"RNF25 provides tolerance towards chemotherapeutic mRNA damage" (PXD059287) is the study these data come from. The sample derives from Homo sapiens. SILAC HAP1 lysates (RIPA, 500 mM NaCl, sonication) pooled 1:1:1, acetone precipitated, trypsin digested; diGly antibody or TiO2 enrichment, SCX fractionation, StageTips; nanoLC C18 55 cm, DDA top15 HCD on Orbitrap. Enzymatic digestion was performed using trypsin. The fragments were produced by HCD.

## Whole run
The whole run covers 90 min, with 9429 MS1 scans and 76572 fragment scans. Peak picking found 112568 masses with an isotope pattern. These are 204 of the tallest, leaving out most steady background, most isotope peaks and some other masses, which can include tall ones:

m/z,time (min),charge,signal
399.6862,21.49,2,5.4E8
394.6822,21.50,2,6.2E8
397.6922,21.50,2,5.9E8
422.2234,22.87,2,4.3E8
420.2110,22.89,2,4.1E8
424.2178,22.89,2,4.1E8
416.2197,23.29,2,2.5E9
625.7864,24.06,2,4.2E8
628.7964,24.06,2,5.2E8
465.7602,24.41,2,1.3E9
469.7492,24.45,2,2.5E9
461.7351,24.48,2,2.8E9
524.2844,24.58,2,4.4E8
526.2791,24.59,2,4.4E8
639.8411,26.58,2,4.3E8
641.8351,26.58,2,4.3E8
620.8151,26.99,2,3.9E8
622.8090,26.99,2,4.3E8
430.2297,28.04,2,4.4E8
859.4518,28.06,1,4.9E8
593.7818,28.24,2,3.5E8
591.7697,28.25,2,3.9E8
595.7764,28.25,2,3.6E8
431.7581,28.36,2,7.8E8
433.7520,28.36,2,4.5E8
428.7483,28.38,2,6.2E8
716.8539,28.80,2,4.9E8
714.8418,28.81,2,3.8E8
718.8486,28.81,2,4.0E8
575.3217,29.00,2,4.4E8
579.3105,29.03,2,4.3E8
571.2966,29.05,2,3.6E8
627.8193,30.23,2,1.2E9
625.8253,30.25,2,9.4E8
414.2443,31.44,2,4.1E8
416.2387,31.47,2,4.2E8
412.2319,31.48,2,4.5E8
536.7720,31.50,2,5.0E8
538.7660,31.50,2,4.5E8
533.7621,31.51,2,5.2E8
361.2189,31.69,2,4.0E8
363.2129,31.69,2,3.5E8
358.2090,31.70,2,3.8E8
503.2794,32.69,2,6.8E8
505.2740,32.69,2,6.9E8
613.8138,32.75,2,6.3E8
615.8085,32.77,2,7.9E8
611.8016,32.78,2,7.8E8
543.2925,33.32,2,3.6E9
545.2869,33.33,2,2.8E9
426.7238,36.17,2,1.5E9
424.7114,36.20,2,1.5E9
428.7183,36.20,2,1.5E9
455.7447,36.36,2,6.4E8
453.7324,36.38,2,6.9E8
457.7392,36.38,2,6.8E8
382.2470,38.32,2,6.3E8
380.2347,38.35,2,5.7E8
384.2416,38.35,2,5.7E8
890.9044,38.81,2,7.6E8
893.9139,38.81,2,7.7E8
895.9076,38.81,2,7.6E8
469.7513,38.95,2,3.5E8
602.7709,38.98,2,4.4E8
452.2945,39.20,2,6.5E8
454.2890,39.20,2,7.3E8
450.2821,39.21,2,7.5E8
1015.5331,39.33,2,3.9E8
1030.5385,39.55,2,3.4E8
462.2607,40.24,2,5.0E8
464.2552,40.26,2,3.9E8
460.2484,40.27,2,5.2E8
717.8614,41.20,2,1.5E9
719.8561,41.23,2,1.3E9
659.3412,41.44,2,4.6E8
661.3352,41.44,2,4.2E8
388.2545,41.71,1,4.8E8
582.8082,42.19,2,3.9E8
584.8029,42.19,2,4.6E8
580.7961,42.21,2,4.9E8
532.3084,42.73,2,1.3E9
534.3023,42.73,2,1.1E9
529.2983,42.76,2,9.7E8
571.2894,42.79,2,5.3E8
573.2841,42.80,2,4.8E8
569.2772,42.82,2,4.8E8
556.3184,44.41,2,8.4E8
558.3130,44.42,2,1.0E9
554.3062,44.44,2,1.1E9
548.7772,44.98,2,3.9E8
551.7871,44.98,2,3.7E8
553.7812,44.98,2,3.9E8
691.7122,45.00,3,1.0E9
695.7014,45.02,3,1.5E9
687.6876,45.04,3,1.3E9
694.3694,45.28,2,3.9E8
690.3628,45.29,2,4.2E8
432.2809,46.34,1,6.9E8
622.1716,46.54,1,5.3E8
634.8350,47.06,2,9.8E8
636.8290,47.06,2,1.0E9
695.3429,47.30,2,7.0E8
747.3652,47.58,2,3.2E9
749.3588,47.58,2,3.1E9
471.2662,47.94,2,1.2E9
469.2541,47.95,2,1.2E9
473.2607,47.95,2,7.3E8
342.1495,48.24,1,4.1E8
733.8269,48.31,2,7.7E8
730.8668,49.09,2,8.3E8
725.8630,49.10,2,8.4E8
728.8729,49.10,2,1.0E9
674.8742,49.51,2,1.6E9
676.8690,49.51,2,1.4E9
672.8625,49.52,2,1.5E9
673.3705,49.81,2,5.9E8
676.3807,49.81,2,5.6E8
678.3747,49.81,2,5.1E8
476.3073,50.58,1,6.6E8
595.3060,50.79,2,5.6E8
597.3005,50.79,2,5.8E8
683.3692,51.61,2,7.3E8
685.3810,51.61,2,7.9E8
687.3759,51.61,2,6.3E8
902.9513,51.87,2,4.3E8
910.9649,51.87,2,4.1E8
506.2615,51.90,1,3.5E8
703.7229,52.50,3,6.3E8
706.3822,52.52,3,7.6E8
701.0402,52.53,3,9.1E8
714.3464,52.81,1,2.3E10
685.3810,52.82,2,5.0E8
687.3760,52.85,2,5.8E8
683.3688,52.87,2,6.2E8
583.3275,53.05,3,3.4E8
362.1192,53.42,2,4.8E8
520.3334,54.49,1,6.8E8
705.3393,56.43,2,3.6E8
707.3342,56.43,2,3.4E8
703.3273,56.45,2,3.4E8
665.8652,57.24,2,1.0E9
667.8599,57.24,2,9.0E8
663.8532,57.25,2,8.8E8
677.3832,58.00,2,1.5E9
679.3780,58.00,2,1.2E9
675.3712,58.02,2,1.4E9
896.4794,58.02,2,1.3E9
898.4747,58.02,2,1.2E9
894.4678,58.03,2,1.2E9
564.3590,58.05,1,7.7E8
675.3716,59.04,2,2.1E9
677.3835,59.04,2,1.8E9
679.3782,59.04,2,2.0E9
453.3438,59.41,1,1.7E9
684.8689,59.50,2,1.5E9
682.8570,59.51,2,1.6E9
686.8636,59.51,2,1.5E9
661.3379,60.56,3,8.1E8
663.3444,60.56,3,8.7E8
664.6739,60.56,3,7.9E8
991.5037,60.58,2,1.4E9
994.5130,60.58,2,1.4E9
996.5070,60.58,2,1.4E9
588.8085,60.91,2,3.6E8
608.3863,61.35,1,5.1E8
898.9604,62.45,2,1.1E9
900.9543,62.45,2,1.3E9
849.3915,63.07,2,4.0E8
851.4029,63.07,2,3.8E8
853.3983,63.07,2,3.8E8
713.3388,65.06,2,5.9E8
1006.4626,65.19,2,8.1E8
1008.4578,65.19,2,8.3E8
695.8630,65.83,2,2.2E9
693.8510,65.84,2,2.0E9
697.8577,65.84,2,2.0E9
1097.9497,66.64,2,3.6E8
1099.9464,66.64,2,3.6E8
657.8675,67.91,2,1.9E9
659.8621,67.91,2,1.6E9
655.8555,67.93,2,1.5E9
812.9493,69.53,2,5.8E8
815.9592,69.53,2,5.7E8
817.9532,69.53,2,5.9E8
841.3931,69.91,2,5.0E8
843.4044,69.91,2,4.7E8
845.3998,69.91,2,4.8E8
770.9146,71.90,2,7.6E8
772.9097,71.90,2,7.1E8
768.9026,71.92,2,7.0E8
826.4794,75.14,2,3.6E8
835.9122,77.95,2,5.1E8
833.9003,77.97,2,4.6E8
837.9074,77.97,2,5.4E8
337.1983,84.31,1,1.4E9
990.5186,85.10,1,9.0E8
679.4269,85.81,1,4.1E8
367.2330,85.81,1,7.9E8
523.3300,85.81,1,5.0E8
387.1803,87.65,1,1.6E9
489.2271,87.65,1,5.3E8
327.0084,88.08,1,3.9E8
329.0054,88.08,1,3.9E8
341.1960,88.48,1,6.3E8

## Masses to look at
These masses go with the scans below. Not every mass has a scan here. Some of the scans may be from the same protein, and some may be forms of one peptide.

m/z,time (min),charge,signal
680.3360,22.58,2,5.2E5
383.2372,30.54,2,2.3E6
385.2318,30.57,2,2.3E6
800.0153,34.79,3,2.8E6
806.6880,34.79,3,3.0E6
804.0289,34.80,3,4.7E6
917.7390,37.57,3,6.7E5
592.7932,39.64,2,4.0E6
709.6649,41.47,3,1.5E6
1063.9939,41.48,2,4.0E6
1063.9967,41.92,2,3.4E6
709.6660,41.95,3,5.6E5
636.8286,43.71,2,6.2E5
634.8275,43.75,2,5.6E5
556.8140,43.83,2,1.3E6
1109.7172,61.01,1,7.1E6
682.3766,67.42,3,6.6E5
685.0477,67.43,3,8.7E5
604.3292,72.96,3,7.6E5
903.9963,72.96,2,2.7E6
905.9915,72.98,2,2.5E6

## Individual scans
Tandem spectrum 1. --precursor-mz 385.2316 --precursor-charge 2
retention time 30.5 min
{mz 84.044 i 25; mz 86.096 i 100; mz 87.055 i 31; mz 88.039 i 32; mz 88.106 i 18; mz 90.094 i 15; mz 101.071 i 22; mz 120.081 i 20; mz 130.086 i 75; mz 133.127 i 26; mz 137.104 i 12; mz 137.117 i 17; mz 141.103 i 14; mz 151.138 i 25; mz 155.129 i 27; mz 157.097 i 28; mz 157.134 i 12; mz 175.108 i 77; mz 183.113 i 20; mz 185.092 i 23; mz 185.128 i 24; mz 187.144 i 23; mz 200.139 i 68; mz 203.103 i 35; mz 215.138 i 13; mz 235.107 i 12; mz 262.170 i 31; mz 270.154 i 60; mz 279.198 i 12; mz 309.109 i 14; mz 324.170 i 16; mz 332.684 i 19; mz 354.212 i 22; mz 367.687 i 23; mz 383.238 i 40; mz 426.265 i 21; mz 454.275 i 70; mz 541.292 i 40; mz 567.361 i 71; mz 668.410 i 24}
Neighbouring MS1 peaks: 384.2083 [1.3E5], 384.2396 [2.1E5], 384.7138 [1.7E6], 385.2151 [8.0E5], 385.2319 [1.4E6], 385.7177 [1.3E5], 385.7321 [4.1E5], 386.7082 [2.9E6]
Candidate: TTLALDK(+8)
Estimated probability: 0.99
Also possible: -
Ions assigned: 86.096 = imm. L/I, 175.108 = a2, 567.361 = y5, 454.275 = y4, 270.154 = y2, 383.238 = y3, 203.103 = b2, 88.039 = imm. D, 155.129 = y1, 668.410 = y6, 185.128 = LA internal, 187.144 = TL-CO internal, 185.092 = b2-H2O, 137.117 = y1-H2O, 215.138 = TL internal, 157.134 = LA-CO internal

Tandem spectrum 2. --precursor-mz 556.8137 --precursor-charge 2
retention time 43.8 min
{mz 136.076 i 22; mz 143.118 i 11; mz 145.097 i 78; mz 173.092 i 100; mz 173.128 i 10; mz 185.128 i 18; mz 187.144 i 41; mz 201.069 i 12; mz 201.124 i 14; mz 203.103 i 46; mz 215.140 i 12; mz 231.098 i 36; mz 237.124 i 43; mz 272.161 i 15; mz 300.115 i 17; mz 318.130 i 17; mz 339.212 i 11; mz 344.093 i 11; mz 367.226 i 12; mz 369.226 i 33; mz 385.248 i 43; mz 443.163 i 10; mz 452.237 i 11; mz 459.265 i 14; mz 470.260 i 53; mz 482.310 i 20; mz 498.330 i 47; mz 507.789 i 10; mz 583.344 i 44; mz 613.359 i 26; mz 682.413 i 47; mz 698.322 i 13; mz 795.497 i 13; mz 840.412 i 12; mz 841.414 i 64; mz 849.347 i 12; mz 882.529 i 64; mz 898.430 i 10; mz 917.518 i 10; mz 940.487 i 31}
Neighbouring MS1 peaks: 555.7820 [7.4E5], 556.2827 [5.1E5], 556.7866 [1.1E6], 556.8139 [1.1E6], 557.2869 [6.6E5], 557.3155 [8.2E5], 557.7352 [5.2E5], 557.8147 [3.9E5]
Candidate: TESLVIPSTR(+10)
Estimated probability: 0.99
Also possible: -
Ions assigned: 882.529 = y8, 470.260 = y4, 682.413 = y6, 203.103 = a2, 583.344 = y5, 231.098 = b2, 185.128 = y1, 318.130 = b3, 795.497 = y7

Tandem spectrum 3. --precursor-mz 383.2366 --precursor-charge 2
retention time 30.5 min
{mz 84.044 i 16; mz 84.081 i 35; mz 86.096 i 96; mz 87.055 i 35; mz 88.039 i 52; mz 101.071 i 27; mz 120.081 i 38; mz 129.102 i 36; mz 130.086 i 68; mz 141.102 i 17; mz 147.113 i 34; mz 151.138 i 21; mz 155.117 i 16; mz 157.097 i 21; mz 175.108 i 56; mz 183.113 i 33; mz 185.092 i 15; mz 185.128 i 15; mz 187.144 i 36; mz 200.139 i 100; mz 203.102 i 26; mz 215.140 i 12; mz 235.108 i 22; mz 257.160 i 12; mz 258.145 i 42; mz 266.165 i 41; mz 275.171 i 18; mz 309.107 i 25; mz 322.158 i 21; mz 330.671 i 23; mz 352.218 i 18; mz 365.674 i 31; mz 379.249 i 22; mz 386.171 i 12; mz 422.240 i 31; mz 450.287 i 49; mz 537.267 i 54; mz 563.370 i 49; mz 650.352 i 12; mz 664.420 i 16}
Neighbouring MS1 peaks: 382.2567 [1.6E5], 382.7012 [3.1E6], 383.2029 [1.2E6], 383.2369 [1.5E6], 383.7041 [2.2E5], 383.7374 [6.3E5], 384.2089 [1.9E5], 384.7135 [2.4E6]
Relative to scan 1, this peptide measures about 3.99 Da lighter. Recurring here: that scan's b2. Moved by the same mass: that scan's y1 to 151.138, y2 to 266.165, y3 to 379.249, y4 to 450.287, y5 to 563.370.
Candidate: TTLALDK(+4)
Estimated probability: 0.99
Also possible: -
Ions assigned: 86.096 = imm. L/I, 175.108 = a2, 88.039 = imm. D, 450.287 = y4, 563.370 = y5, 266.165 = y2, 203.102 = b2, 379.249 = y3, 151.138 = y1, 664.420 = y6, 185.092 = b2-H2O

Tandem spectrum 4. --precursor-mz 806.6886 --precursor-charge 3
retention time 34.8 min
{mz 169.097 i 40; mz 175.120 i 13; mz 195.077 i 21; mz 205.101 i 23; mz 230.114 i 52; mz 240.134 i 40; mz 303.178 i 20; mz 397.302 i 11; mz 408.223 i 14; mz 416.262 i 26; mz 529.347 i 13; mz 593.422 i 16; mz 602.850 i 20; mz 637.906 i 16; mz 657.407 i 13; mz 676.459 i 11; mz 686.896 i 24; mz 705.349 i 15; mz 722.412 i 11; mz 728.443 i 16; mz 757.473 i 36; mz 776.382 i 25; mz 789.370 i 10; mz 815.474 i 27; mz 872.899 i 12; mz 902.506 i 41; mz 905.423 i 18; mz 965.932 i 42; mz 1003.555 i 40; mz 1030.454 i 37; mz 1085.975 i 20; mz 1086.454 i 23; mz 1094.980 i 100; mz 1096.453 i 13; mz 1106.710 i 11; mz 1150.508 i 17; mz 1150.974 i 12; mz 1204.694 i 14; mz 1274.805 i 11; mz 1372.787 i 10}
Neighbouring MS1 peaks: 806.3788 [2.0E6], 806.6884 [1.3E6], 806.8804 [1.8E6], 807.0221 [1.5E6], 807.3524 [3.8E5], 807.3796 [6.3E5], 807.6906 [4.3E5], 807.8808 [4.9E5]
Candidate: TQEEGEER(+10)AESEQEAYLR(+10)ED
Estimated probability: 0.90
Also possible: -
Ions assigned: 1094.980 = y18++, 230.114 = b2, 965.932 = y16++, 1030.454 = y17++, 776.382 = y6, 1086.454 = y18-NH3++, 1085.975 = y18-H2O++, 905.423 = y7, 705.349 = y5, 872.899 = y14++

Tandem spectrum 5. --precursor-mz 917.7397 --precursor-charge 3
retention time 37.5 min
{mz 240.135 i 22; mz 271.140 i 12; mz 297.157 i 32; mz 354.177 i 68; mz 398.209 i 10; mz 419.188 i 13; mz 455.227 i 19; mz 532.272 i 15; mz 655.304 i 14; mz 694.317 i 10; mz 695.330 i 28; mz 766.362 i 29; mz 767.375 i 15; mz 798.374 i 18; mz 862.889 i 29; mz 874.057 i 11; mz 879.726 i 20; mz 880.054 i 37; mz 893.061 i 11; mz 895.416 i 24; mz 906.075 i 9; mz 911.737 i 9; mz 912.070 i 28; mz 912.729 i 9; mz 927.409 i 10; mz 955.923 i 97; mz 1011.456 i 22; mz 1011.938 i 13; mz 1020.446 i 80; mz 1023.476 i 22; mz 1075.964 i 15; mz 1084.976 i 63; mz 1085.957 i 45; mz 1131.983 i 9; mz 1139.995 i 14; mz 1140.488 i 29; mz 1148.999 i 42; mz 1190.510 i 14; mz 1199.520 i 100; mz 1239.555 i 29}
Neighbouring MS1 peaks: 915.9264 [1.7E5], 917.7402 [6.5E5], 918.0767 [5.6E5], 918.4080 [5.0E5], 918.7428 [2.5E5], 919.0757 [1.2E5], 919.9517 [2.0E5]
Candidate: (pyro)-QK(gg)TQEEGEERAESEQEAYLRED
Estimated probability: 0.99
Also possible: -
Ions assigned: 1199.520 = y20++, 955.923 = y16++, 1020.446 = y17++, 354.177 = b2, 1084.976 = y18++, 1148.999 = y19++, 766.362 = y6, 862.889 = y14++, 1140.488 = y19-NH3++, 1239.555 = y10, 695.330 = y5, 912.070 = prec-NH3+++, 895.416 = y7, 1023.476 = y8, 455.227 = b3, 798.374 = y13++, 1075.964 = y18-H2O++, 532.272 = y4, 1190.510 = y20-H2O++, 1139.995 = y19-H2O++, 419.188 = y3, 1011.938 = y17-NH3++, 927.409 = y15++, 694.317 = b5-H2O, 911.737 = prec-H2O+++

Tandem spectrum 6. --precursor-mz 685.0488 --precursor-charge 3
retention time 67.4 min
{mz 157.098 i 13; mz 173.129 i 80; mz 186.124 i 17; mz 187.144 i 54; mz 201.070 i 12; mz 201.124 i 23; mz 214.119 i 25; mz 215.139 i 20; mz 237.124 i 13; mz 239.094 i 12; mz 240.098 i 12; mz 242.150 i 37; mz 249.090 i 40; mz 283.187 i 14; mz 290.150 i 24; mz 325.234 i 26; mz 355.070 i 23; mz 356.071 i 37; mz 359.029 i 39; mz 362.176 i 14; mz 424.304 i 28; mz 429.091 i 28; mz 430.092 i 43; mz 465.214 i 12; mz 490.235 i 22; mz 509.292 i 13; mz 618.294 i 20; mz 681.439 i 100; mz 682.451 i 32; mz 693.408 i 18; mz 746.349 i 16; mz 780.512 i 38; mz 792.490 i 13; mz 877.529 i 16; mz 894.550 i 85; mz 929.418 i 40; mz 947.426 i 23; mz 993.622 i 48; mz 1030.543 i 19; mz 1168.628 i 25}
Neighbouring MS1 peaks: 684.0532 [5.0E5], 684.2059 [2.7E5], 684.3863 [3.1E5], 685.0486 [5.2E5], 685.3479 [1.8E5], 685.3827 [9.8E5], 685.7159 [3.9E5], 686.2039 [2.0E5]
Candidate: TM(ox)IQQQGGSIVNVGSIVGLK(+8)
Estimated probability: 0.99
Also possible: -
Ions assigned: 681.439 = y7, 894.550 = y9, 173.129 = SI-CO internal, 993.622 = y10, 249.090 = b2, 929.418 = b9-H2O, 780.512 = y8, 242.150 = IQ internal, 424.304 = y4, 325.234 = y3, 214.119 = VN internal, 201.124 = SI internal, 947.426 = b9, 490.235 = b4, 618.294 = b5, 186.124 = VN-CO internal, 746.349 = b6, 877.529 = y9-NH3, 362.176 = b3, 157.098 = VG internal

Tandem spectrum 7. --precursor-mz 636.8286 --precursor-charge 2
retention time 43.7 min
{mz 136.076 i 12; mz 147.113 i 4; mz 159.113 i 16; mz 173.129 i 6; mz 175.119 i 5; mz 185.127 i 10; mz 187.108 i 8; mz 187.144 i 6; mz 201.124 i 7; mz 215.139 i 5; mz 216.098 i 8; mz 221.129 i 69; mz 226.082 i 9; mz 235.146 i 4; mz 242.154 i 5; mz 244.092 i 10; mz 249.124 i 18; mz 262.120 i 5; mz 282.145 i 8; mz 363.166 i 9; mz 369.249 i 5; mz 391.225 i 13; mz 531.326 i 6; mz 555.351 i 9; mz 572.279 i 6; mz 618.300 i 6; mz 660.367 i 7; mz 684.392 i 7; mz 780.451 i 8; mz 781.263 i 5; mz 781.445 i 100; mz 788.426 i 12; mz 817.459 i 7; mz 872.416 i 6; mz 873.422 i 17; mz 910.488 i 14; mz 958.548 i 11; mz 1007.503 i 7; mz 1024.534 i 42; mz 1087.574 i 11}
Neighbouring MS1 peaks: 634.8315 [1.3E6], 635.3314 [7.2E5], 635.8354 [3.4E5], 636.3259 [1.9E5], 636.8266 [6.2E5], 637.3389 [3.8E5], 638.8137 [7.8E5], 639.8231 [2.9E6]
Candidate: TFNEPESVIAR(+10)
Estimated probability: 0.99
Also possible: -
Ions assigned: 781.445 = y7, 221.129 = a2, 1024.534 = y9, 249.124 = b2, 159.113 = SV-CO internal, 910.488 = y8, 391.225 = y7++, 244.092 = NE internal, 185.127 = y1, 555.351 = y5, 226.082 = NE-H2O internal, 363.166 = b3, 216.098 = NE-CO internal, 187.108 = SV internal, 684.392 = y6, 1007.503 = y9-NH3, 262.120 = FN internal, 369.249 = y3

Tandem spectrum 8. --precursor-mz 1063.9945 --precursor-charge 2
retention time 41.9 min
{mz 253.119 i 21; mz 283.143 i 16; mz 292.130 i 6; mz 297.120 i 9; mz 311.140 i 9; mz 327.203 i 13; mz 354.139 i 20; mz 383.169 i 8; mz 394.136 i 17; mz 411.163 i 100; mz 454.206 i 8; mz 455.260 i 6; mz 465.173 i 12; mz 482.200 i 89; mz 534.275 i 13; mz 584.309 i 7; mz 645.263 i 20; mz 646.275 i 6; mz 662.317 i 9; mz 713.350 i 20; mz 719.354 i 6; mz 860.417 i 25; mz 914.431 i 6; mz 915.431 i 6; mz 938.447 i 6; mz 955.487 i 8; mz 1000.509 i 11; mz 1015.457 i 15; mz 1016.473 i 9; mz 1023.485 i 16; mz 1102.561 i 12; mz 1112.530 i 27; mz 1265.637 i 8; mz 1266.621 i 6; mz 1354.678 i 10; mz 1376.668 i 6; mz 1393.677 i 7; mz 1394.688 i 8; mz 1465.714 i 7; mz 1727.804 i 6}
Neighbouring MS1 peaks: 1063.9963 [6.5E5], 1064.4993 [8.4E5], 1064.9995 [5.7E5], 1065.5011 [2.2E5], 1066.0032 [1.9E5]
Candidate: (pyro)-QANGGAYQK(gg)PTKQEEFYA
Estimated probability: 0.99
Also possible: -
Ions assigned: 411.163 = b5, 482.200 = b6, 253.119 = y2, 645.263 = b7, 713.350 = PTKQEE internal, 354.139 = b4, 394.136 = b5-NH3, 283.143 = FY-CO internal, 1015.457 = b9, 327.203 = PTK internal, 465.173 = b6-NH3, 1354.678 = y10, 297.120 = b3, 311.140 = FY internal, 383.169 = a5, 454.206 = a6, 584.309 = PTKQE internal, 1465.714 = y11-NH3, 915.431 = y7 M+1, 1727.804 = b15, 292.130 = YQ internal, 914.431 = y7, 455.260 = PTKQ internal

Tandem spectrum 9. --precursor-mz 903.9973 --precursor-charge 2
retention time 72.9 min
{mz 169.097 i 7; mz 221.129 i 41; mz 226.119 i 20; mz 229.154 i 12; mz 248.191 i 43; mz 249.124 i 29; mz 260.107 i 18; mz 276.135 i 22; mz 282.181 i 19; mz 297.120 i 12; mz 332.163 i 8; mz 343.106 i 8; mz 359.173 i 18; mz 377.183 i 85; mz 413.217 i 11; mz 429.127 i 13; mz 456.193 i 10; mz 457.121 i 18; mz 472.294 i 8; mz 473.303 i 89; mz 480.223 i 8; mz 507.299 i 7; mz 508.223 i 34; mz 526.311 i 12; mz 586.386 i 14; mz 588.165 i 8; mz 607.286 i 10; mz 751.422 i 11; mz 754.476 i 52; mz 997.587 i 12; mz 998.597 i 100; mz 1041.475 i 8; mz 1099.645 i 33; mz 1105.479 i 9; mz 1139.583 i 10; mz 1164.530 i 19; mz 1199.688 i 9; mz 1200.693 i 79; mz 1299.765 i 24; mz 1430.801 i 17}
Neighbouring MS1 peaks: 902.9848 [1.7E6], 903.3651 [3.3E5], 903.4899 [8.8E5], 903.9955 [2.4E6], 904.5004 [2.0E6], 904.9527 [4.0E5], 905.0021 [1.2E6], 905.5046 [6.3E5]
Candidate: TFQMVTTPFPALPQPK(+4)
Estimated probability: 0.99
Also possible: -
Ions assigned: 998.597 = y9, 473.303 = y4, 377.183 = b3, 1200.693 = y11, 754.476 = y7, 248.191 = y2, 221.129 = a2, 508.223 = b4, 1099.645 = y10, 249.124 = b2, 1299.765 = y12, 276.135 = FQ internal, 226.119 = PQ internal, 282.181 = PAL internal, 359.173 = b3-H2O, 260.107 = QM internal, 1430.801 = y13, 586.386 = y5, 413.217 = PFPA internal, 607.286 = b5, 332.163 = MVT internal, 169.097 = PA internal

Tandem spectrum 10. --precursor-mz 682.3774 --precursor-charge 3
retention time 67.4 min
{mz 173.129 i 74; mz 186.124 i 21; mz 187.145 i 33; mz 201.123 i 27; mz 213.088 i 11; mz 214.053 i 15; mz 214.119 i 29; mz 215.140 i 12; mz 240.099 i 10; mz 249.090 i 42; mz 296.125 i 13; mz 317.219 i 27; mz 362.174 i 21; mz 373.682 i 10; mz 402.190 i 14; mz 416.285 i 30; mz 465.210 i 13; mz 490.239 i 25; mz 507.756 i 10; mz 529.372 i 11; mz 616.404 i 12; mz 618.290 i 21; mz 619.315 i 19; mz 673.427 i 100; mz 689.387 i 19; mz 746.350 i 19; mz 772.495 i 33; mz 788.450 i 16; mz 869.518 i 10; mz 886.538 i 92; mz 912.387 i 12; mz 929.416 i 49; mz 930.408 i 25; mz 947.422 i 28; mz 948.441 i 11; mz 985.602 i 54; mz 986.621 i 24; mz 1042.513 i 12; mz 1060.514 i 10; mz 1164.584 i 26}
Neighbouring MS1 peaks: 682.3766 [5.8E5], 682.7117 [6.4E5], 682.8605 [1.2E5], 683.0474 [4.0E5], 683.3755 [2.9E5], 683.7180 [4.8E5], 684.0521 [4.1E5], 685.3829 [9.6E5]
Relative to scan 6, the neutral mass is about 8.01 Da lighter. The peaks in common include scan 6's b2, b3, b4, b5, b6 and b9. Shifted by that mass: that scan's y3 to 317.219, y4 to 416.285, y7 to 673.427, y8 to 772.495, y9 to 886.538.
Candidate: TM(ox)IQQQGGSIVNVGSIVGLK
Estimated probability: 0.99
Also possible: -
Ions assigned: 673.427 = y7, 886.538 = y9, 173.129 = SI-CO internal, 985.602 = y10, 929.416 = b9-H2O, 249.090 = b2, 772.495 = y8, 416.285 = y4, 214.119 = VN internal, 947.422 = b9, 201.123 = SI internal, 317.219 = y3, 930.408 = b9-NH3, 490.239 = b4, 186.124 = VN-CO internal, 618.290 = b5, 362.174 = b3, 746.350 = b6, 616.404 = y6, 1042.513 = b10-H2O, 529.372 = y5, 1060.514 = b10, 869.518 = y9-NH3

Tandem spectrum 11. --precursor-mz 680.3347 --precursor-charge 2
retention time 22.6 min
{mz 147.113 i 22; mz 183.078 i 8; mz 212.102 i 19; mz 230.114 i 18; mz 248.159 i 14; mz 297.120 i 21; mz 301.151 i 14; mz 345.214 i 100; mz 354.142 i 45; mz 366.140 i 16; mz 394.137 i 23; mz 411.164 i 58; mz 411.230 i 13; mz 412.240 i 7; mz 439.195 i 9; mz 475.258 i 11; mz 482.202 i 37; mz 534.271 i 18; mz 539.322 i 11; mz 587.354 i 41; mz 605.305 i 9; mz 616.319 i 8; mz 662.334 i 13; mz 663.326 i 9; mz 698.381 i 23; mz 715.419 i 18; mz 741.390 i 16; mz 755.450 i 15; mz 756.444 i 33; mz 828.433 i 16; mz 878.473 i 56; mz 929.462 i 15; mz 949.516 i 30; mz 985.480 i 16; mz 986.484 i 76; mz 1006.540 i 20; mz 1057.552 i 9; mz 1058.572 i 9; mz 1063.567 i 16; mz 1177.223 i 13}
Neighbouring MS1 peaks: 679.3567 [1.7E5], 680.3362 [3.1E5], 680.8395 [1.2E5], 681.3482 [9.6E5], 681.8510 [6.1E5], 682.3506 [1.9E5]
Relative to scan 8, the neutral mass is about 767.32 Da lighter. Recurring here: scan 8's b3, b4, b5 and b6. Shifted by that mass: scan 8's y7 to 147.113 (y1 here), y10 to 587.354 (y4 here).
Candidate: (pyro)-QANGGAYQK(gg)PTK
Estimated probability: 0.99
Also possible: -
Ions assigned: 345.214 = y3, 411.164 = b5, 878.473 = y6, 354.142 = b4, 587.354 = y4, 482.202 = b6, 949.516 = y7, 698.381 = y5-NH3, 394.137 = b5-NH3, 147.113 = y1, 297.120 = b3, 1006.540 = y8, 534.271 = YQK(gg) internal, 715.419 = y5, 1063.567 = y9, 248.159 = y2, 475.258 = y7++, 605.305 = AYQK(gg) internal, 616.319 = y11-NH3++, 183.078 = b2

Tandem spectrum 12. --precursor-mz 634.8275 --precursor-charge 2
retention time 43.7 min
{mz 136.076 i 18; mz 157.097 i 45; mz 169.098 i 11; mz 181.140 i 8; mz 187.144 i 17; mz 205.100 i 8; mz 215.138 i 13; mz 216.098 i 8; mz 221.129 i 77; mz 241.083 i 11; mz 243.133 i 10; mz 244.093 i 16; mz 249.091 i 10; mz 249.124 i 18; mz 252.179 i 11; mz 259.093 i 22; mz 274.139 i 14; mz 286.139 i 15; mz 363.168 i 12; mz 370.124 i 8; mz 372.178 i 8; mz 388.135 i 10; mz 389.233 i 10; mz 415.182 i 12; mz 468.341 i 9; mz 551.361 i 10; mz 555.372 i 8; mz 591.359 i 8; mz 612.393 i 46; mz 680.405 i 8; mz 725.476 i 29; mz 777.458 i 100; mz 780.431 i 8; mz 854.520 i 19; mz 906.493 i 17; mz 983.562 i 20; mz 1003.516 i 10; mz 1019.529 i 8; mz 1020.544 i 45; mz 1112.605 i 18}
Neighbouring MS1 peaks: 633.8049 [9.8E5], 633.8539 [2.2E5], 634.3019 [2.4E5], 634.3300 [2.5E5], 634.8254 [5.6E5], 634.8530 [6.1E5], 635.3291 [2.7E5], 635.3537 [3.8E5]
Relative to scan 7, the neutral mass is about 4.00 Da lighter. The peaks in common include that scan's b2 and b3. Moved by the same mass, divided by the ion's charge: scan 7's y5 to 551.361, y6 to 680.405, y7 to 777.458, y7++ to 389.233, y8 to 906.493.
Candidate: TFNEPESVIAR(+6)
Estimated probability: 0.90
Also possible: -
Ions assigned: 777.458 = y7, 221.129 = a2, 1020.544 = y9, 249.124 = b2, 906.493 = y8, 244.093 = NE internal, 363.168 = b3, 252.179 = y2, 389.233 = y7++, 551.361 = y5, 1003.516 = y9-NH3, 181.140 = y1, 680.405 = y6, 216.098 = NE-CO internal

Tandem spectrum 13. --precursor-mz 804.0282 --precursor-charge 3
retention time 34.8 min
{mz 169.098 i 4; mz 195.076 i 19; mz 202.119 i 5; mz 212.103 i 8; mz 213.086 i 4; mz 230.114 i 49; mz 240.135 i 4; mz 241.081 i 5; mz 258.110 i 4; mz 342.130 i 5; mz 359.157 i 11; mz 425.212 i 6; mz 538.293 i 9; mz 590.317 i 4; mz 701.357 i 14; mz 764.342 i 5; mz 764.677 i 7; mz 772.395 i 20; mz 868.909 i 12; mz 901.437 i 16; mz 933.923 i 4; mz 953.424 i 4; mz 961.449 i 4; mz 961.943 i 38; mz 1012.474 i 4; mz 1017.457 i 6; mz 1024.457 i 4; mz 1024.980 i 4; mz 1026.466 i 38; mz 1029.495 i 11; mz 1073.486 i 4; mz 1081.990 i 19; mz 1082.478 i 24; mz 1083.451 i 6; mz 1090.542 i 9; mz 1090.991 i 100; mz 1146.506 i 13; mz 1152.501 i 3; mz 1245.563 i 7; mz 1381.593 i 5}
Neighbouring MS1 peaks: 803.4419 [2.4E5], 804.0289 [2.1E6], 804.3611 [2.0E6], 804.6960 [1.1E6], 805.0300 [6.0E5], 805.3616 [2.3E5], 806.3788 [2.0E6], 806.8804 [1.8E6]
Against scan 4, this peptide measures about 7.98 Da lighter. The peaks in common include that scan's b2. Moved by the same mass, divided by the ion's charge: scan 4's y14++ to 868.909, y16++ to 961.943, y17++ to 1026.466, y18++ to 1090.991.
Candidate: TQEEGEER(+6)AESEQEAYLR(+6)ED
Estimated probability: 0.99
Also possible: -
Ions assigned: 1090.991 = y18++, 230.114 = b2, 961.943 = y16++, 1026.466 = y17++, 1082.478 = y18-NH3++, 772.395 = y6, 1081.990 = y18-H2O++, 901.437 = y7, 701.357 = y5, 1146.506 = y19-NH3++, 868.909 = y14++, 359.157 = b3, 1029.495 = y8, 538.293 = y4, 212.103 = b2-H2O, 1245.563 = y10, 1017.457 = y17-H2O++, 425.212 = y3, 202.119 = a2, 342.130 = b3-NH3, 1381.593 = b12, 953.424 = y16-NH3++, 213.086 = b2-NH3, 1012.474 = y8-NH3, 258.110 = QE internal

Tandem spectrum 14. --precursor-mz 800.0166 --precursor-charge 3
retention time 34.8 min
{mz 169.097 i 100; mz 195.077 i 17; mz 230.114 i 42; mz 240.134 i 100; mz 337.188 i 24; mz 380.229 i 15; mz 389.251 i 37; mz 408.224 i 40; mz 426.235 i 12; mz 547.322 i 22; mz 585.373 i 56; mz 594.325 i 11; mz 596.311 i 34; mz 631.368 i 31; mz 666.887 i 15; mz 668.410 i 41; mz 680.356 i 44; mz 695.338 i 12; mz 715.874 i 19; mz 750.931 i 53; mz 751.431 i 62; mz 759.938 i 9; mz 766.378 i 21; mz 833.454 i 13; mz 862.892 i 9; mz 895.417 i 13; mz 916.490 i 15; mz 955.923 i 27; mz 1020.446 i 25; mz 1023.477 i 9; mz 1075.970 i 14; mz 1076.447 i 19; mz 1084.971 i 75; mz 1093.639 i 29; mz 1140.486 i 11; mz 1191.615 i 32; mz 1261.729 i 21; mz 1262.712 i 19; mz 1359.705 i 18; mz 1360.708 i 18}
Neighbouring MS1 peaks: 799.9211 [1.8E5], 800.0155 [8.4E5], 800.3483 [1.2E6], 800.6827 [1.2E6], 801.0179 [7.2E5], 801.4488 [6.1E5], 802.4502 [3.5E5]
Relative to scan 13, the neutral mass is about 12.03 Da lighter. Shared peaks include that scan's b2. Shifted by that mass, divided by the ion's charge: that scan's y14++ to 862.892, y16++ to 955.923, y17++ to 1020.446, y18++ to 1084.971.
Candidate: TQEEGEERAESEQEAYLRED
Estimated probability: 0.90
Also possible: -
Ions assigned: 1084.971 = y18++, 230.114 = b2, 955.923 = y16++, 1020.446 = y17++, 766.378 = y6, 1076.447 = y18-NH3++, 1075.970 = y18-H2O++, 895.417 = y7, 695.338 = y5, 1140.486 = y19-NH3++, 1023.477 = y8, 862.892 = y14++

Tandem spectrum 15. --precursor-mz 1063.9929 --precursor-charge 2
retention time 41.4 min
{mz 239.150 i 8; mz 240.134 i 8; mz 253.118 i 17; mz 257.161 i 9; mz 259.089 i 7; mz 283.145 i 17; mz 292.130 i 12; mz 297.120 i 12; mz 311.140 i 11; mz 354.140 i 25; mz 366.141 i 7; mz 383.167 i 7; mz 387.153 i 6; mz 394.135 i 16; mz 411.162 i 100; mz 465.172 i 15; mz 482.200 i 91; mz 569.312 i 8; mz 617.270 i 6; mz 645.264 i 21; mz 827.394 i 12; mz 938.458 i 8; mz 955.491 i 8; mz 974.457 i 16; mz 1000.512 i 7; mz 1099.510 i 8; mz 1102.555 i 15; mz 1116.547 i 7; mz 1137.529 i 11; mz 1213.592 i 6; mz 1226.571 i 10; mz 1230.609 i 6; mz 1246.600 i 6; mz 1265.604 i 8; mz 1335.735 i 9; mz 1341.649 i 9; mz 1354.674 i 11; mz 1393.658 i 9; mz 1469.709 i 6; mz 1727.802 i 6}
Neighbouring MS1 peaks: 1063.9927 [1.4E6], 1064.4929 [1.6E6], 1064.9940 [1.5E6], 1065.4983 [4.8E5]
The same precursor as scan 8 and at about the same time. A modification may sit on another residue here, which would move the fragments between the two sites. Recurring here: that scan's b3, b4, b5, b6, b7, b15, y2 and y10.
Candidate: (pyro)-QANGGAYQKPTK(gg)QEEFYA
Estimated probability: 0.99
Also possible: -
Ions assigned: 411.162 = b5, 482.200 = b6, 354.140 = b4, 645.264 = b7, 253.118 = y2, 283.145 = FY-CO internal, 394.135 = b5-NH3, 465.172 = b6-NH3, 292.130 = YQ internal, 297.120 = b3, 827.394 = PTK(gg)QEE internal, 1354.674 = y10, 311.140 = FY internal, 1226.571 = y9, 1341.649 = b12, 257.161 = QK internal, 1099.510 = b11, 383.167 = a5, 617.270 = a7, 1469.709 = b13, 1727.802 = b15, 387.153 = QEE internal

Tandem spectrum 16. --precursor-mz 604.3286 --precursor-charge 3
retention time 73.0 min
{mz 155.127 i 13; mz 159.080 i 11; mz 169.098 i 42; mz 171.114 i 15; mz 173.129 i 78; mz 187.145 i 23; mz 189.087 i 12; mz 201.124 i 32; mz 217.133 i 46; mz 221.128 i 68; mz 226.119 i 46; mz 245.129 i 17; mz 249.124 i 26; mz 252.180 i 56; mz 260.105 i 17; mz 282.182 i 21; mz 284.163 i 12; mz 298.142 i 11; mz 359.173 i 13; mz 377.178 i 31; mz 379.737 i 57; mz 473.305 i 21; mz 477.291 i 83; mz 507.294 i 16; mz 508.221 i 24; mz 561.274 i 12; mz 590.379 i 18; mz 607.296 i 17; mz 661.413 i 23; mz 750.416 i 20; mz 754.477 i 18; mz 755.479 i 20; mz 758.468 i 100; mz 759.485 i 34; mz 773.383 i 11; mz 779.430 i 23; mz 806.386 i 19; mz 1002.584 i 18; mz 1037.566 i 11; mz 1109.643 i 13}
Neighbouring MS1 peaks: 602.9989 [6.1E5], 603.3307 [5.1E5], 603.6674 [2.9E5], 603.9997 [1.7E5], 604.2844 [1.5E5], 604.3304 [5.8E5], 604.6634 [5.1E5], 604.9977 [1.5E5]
Compared with scan 9, the neutral mass is about 3.98 Da heavier. The peaks in common include that scan's b2, b3, b4 and b5. Moved by the same mass: that scan's y2 to 252.180, y4 to 477.291, y5 to 590.379, y7 to 758.468, y9 to 1002.584.
Candidate: TFQMVTTPFPALPQPK(+8)
Estimated probability: 0.99
Also possible: -
Ions assigned: 758.468 = y7, 477.291 = y4, 173.129 = VT-CO internal, 221.128 = a2, 379.737 = y7++, 252.180 = y2, 226.119 = PQ internal, 217.133 = PF-CO internal, 169.098 = PA internal, 201.124 = VT internal, 377.178 = b3, 249.124 = b2, 508.221 = b4, 661.413 = y6, 282.182 = PAL internal, 590.379 = y5, 1002.584 = y9, 607.296 = b5, 245.129 = PF internal, 260.105 = QM internal, 507.294 = PALPQ internal, 155.127 = y1, 359.173 = b3-H2O

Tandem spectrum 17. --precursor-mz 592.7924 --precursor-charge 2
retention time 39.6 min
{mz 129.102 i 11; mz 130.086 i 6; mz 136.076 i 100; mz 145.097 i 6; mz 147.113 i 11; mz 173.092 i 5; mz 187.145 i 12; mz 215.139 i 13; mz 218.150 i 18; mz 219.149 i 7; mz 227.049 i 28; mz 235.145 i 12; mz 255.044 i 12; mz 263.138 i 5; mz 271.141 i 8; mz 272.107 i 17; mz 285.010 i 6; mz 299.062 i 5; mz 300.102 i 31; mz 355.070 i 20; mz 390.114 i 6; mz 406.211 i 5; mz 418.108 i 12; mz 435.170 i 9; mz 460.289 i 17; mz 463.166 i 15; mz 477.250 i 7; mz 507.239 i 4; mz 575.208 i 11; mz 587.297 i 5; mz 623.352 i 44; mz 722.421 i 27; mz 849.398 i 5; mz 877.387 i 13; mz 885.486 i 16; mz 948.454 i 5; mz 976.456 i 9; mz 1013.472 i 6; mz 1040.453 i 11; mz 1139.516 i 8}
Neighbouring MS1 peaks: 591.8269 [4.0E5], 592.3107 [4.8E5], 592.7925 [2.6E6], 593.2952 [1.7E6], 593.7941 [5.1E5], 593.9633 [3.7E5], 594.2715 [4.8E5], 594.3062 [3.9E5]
Candidate: C[+125.0477]AYVYK[+114.0429]AK
Estimated probability: 0.90
Also possible: -
Ions assigned: 136.076 = imm. Y, 623.352 = y4, 300.102 = b2, 722.421 = y5, 218.150 = y2, 272.107 = a2, 460.289 = y3, 885.486 = y6, 463.166 = b3, 235.145 = YV-CO internal, 147.113 = y1, 129.102 = y1-H2O, 435.170 = a3, 130.086 = y1-NH3, 406.211 = YK[+114.0429] internal, 263.138 = YV internal

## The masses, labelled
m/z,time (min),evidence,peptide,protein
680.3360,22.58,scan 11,(pyro)-QANGGAYQK(gg)PTK,SDC1
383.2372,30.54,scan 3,TTLALDK(+4),BICRA
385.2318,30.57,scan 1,TTLALDK(+8),BICRA
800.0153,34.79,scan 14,TQEEGEERAESEQEAYLRED,DIABLO
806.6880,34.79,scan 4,TQEEGEER(+10)AESEQEAYLR(+10)ED,DIABLO
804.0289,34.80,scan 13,TQEEGEER(+6)AESEQEAYLR(+6)ED,DIABLO
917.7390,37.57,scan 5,(pyro)-QK(gg)TQEEGEERAESEQEAYLRED,DIABLO
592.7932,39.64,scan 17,C[+125.0477]AYVYK[+114.0429]AK,RPL35A
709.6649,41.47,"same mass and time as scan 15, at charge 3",(pyro)-QANGGAYQKPTK(gg)QEEFYA,SDC1
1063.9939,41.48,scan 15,(pyro)-QANGGAYQKPTK(gg)QEEFYA,SDC1
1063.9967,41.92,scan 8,(pyro)-QANGGAYQK(gg)PTKQEEFYA,SDC1
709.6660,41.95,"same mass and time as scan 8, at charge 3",(pyro)-QANGGAYQK(gg)PTKQEEFYA,SDC1
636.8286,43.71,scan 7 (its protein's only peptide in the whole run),TFNEPESVIAR(+10),BRWD1 (rests on one peptide)
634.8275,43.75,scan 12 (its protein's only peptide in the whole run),TFNEPESVIAR(+6),BRWD1 (rests on one peptide)
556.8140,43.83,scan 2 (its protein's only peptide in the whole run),TESLVIPSTR(+10),PACS2 (rests on one peptide)
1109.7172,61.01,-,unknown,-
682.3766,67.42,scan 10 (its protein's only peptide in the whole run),TM(ox)IQQQGGSIVNVGSIVGLK,CBR4 (rests on one peptide)
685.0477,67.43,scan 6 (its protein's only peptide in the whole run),TM(ox)IQQQGGSIVNVGSIVGLK(+8),CBR4 (rests on one peptide)
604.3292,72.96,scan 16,TFQMVTTPFPALPQPK(+8),BICRA
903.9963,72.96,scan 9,TFQMVTTPFPALPQPK(+4),BICRA
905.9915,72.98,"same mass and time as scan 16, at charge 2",TFQMVTTPFPALPQPK(+8),BICRA

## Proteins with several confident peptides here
- Scans 1, 3, 9 and 16: 2 peptides of BRD4-interacting chromatin-remodeling complex-associated protein (BICRA, Q9NZM4). These scans cover residues 942-957 and 1185-1191 of its 1560 residues.
- Scans 4, 5, 13 and 14: 2 peptides of Diablo IAP-binding mitochondrial protein (DIABLO, Q9NR28). These scans cover residues 218-239 of its 239 residues.
- Scans 8, 11 and 15: 2 peptides of Syndecan-1 (SDC1, P18827). These scans cover residues 293-310 of its 310 residues.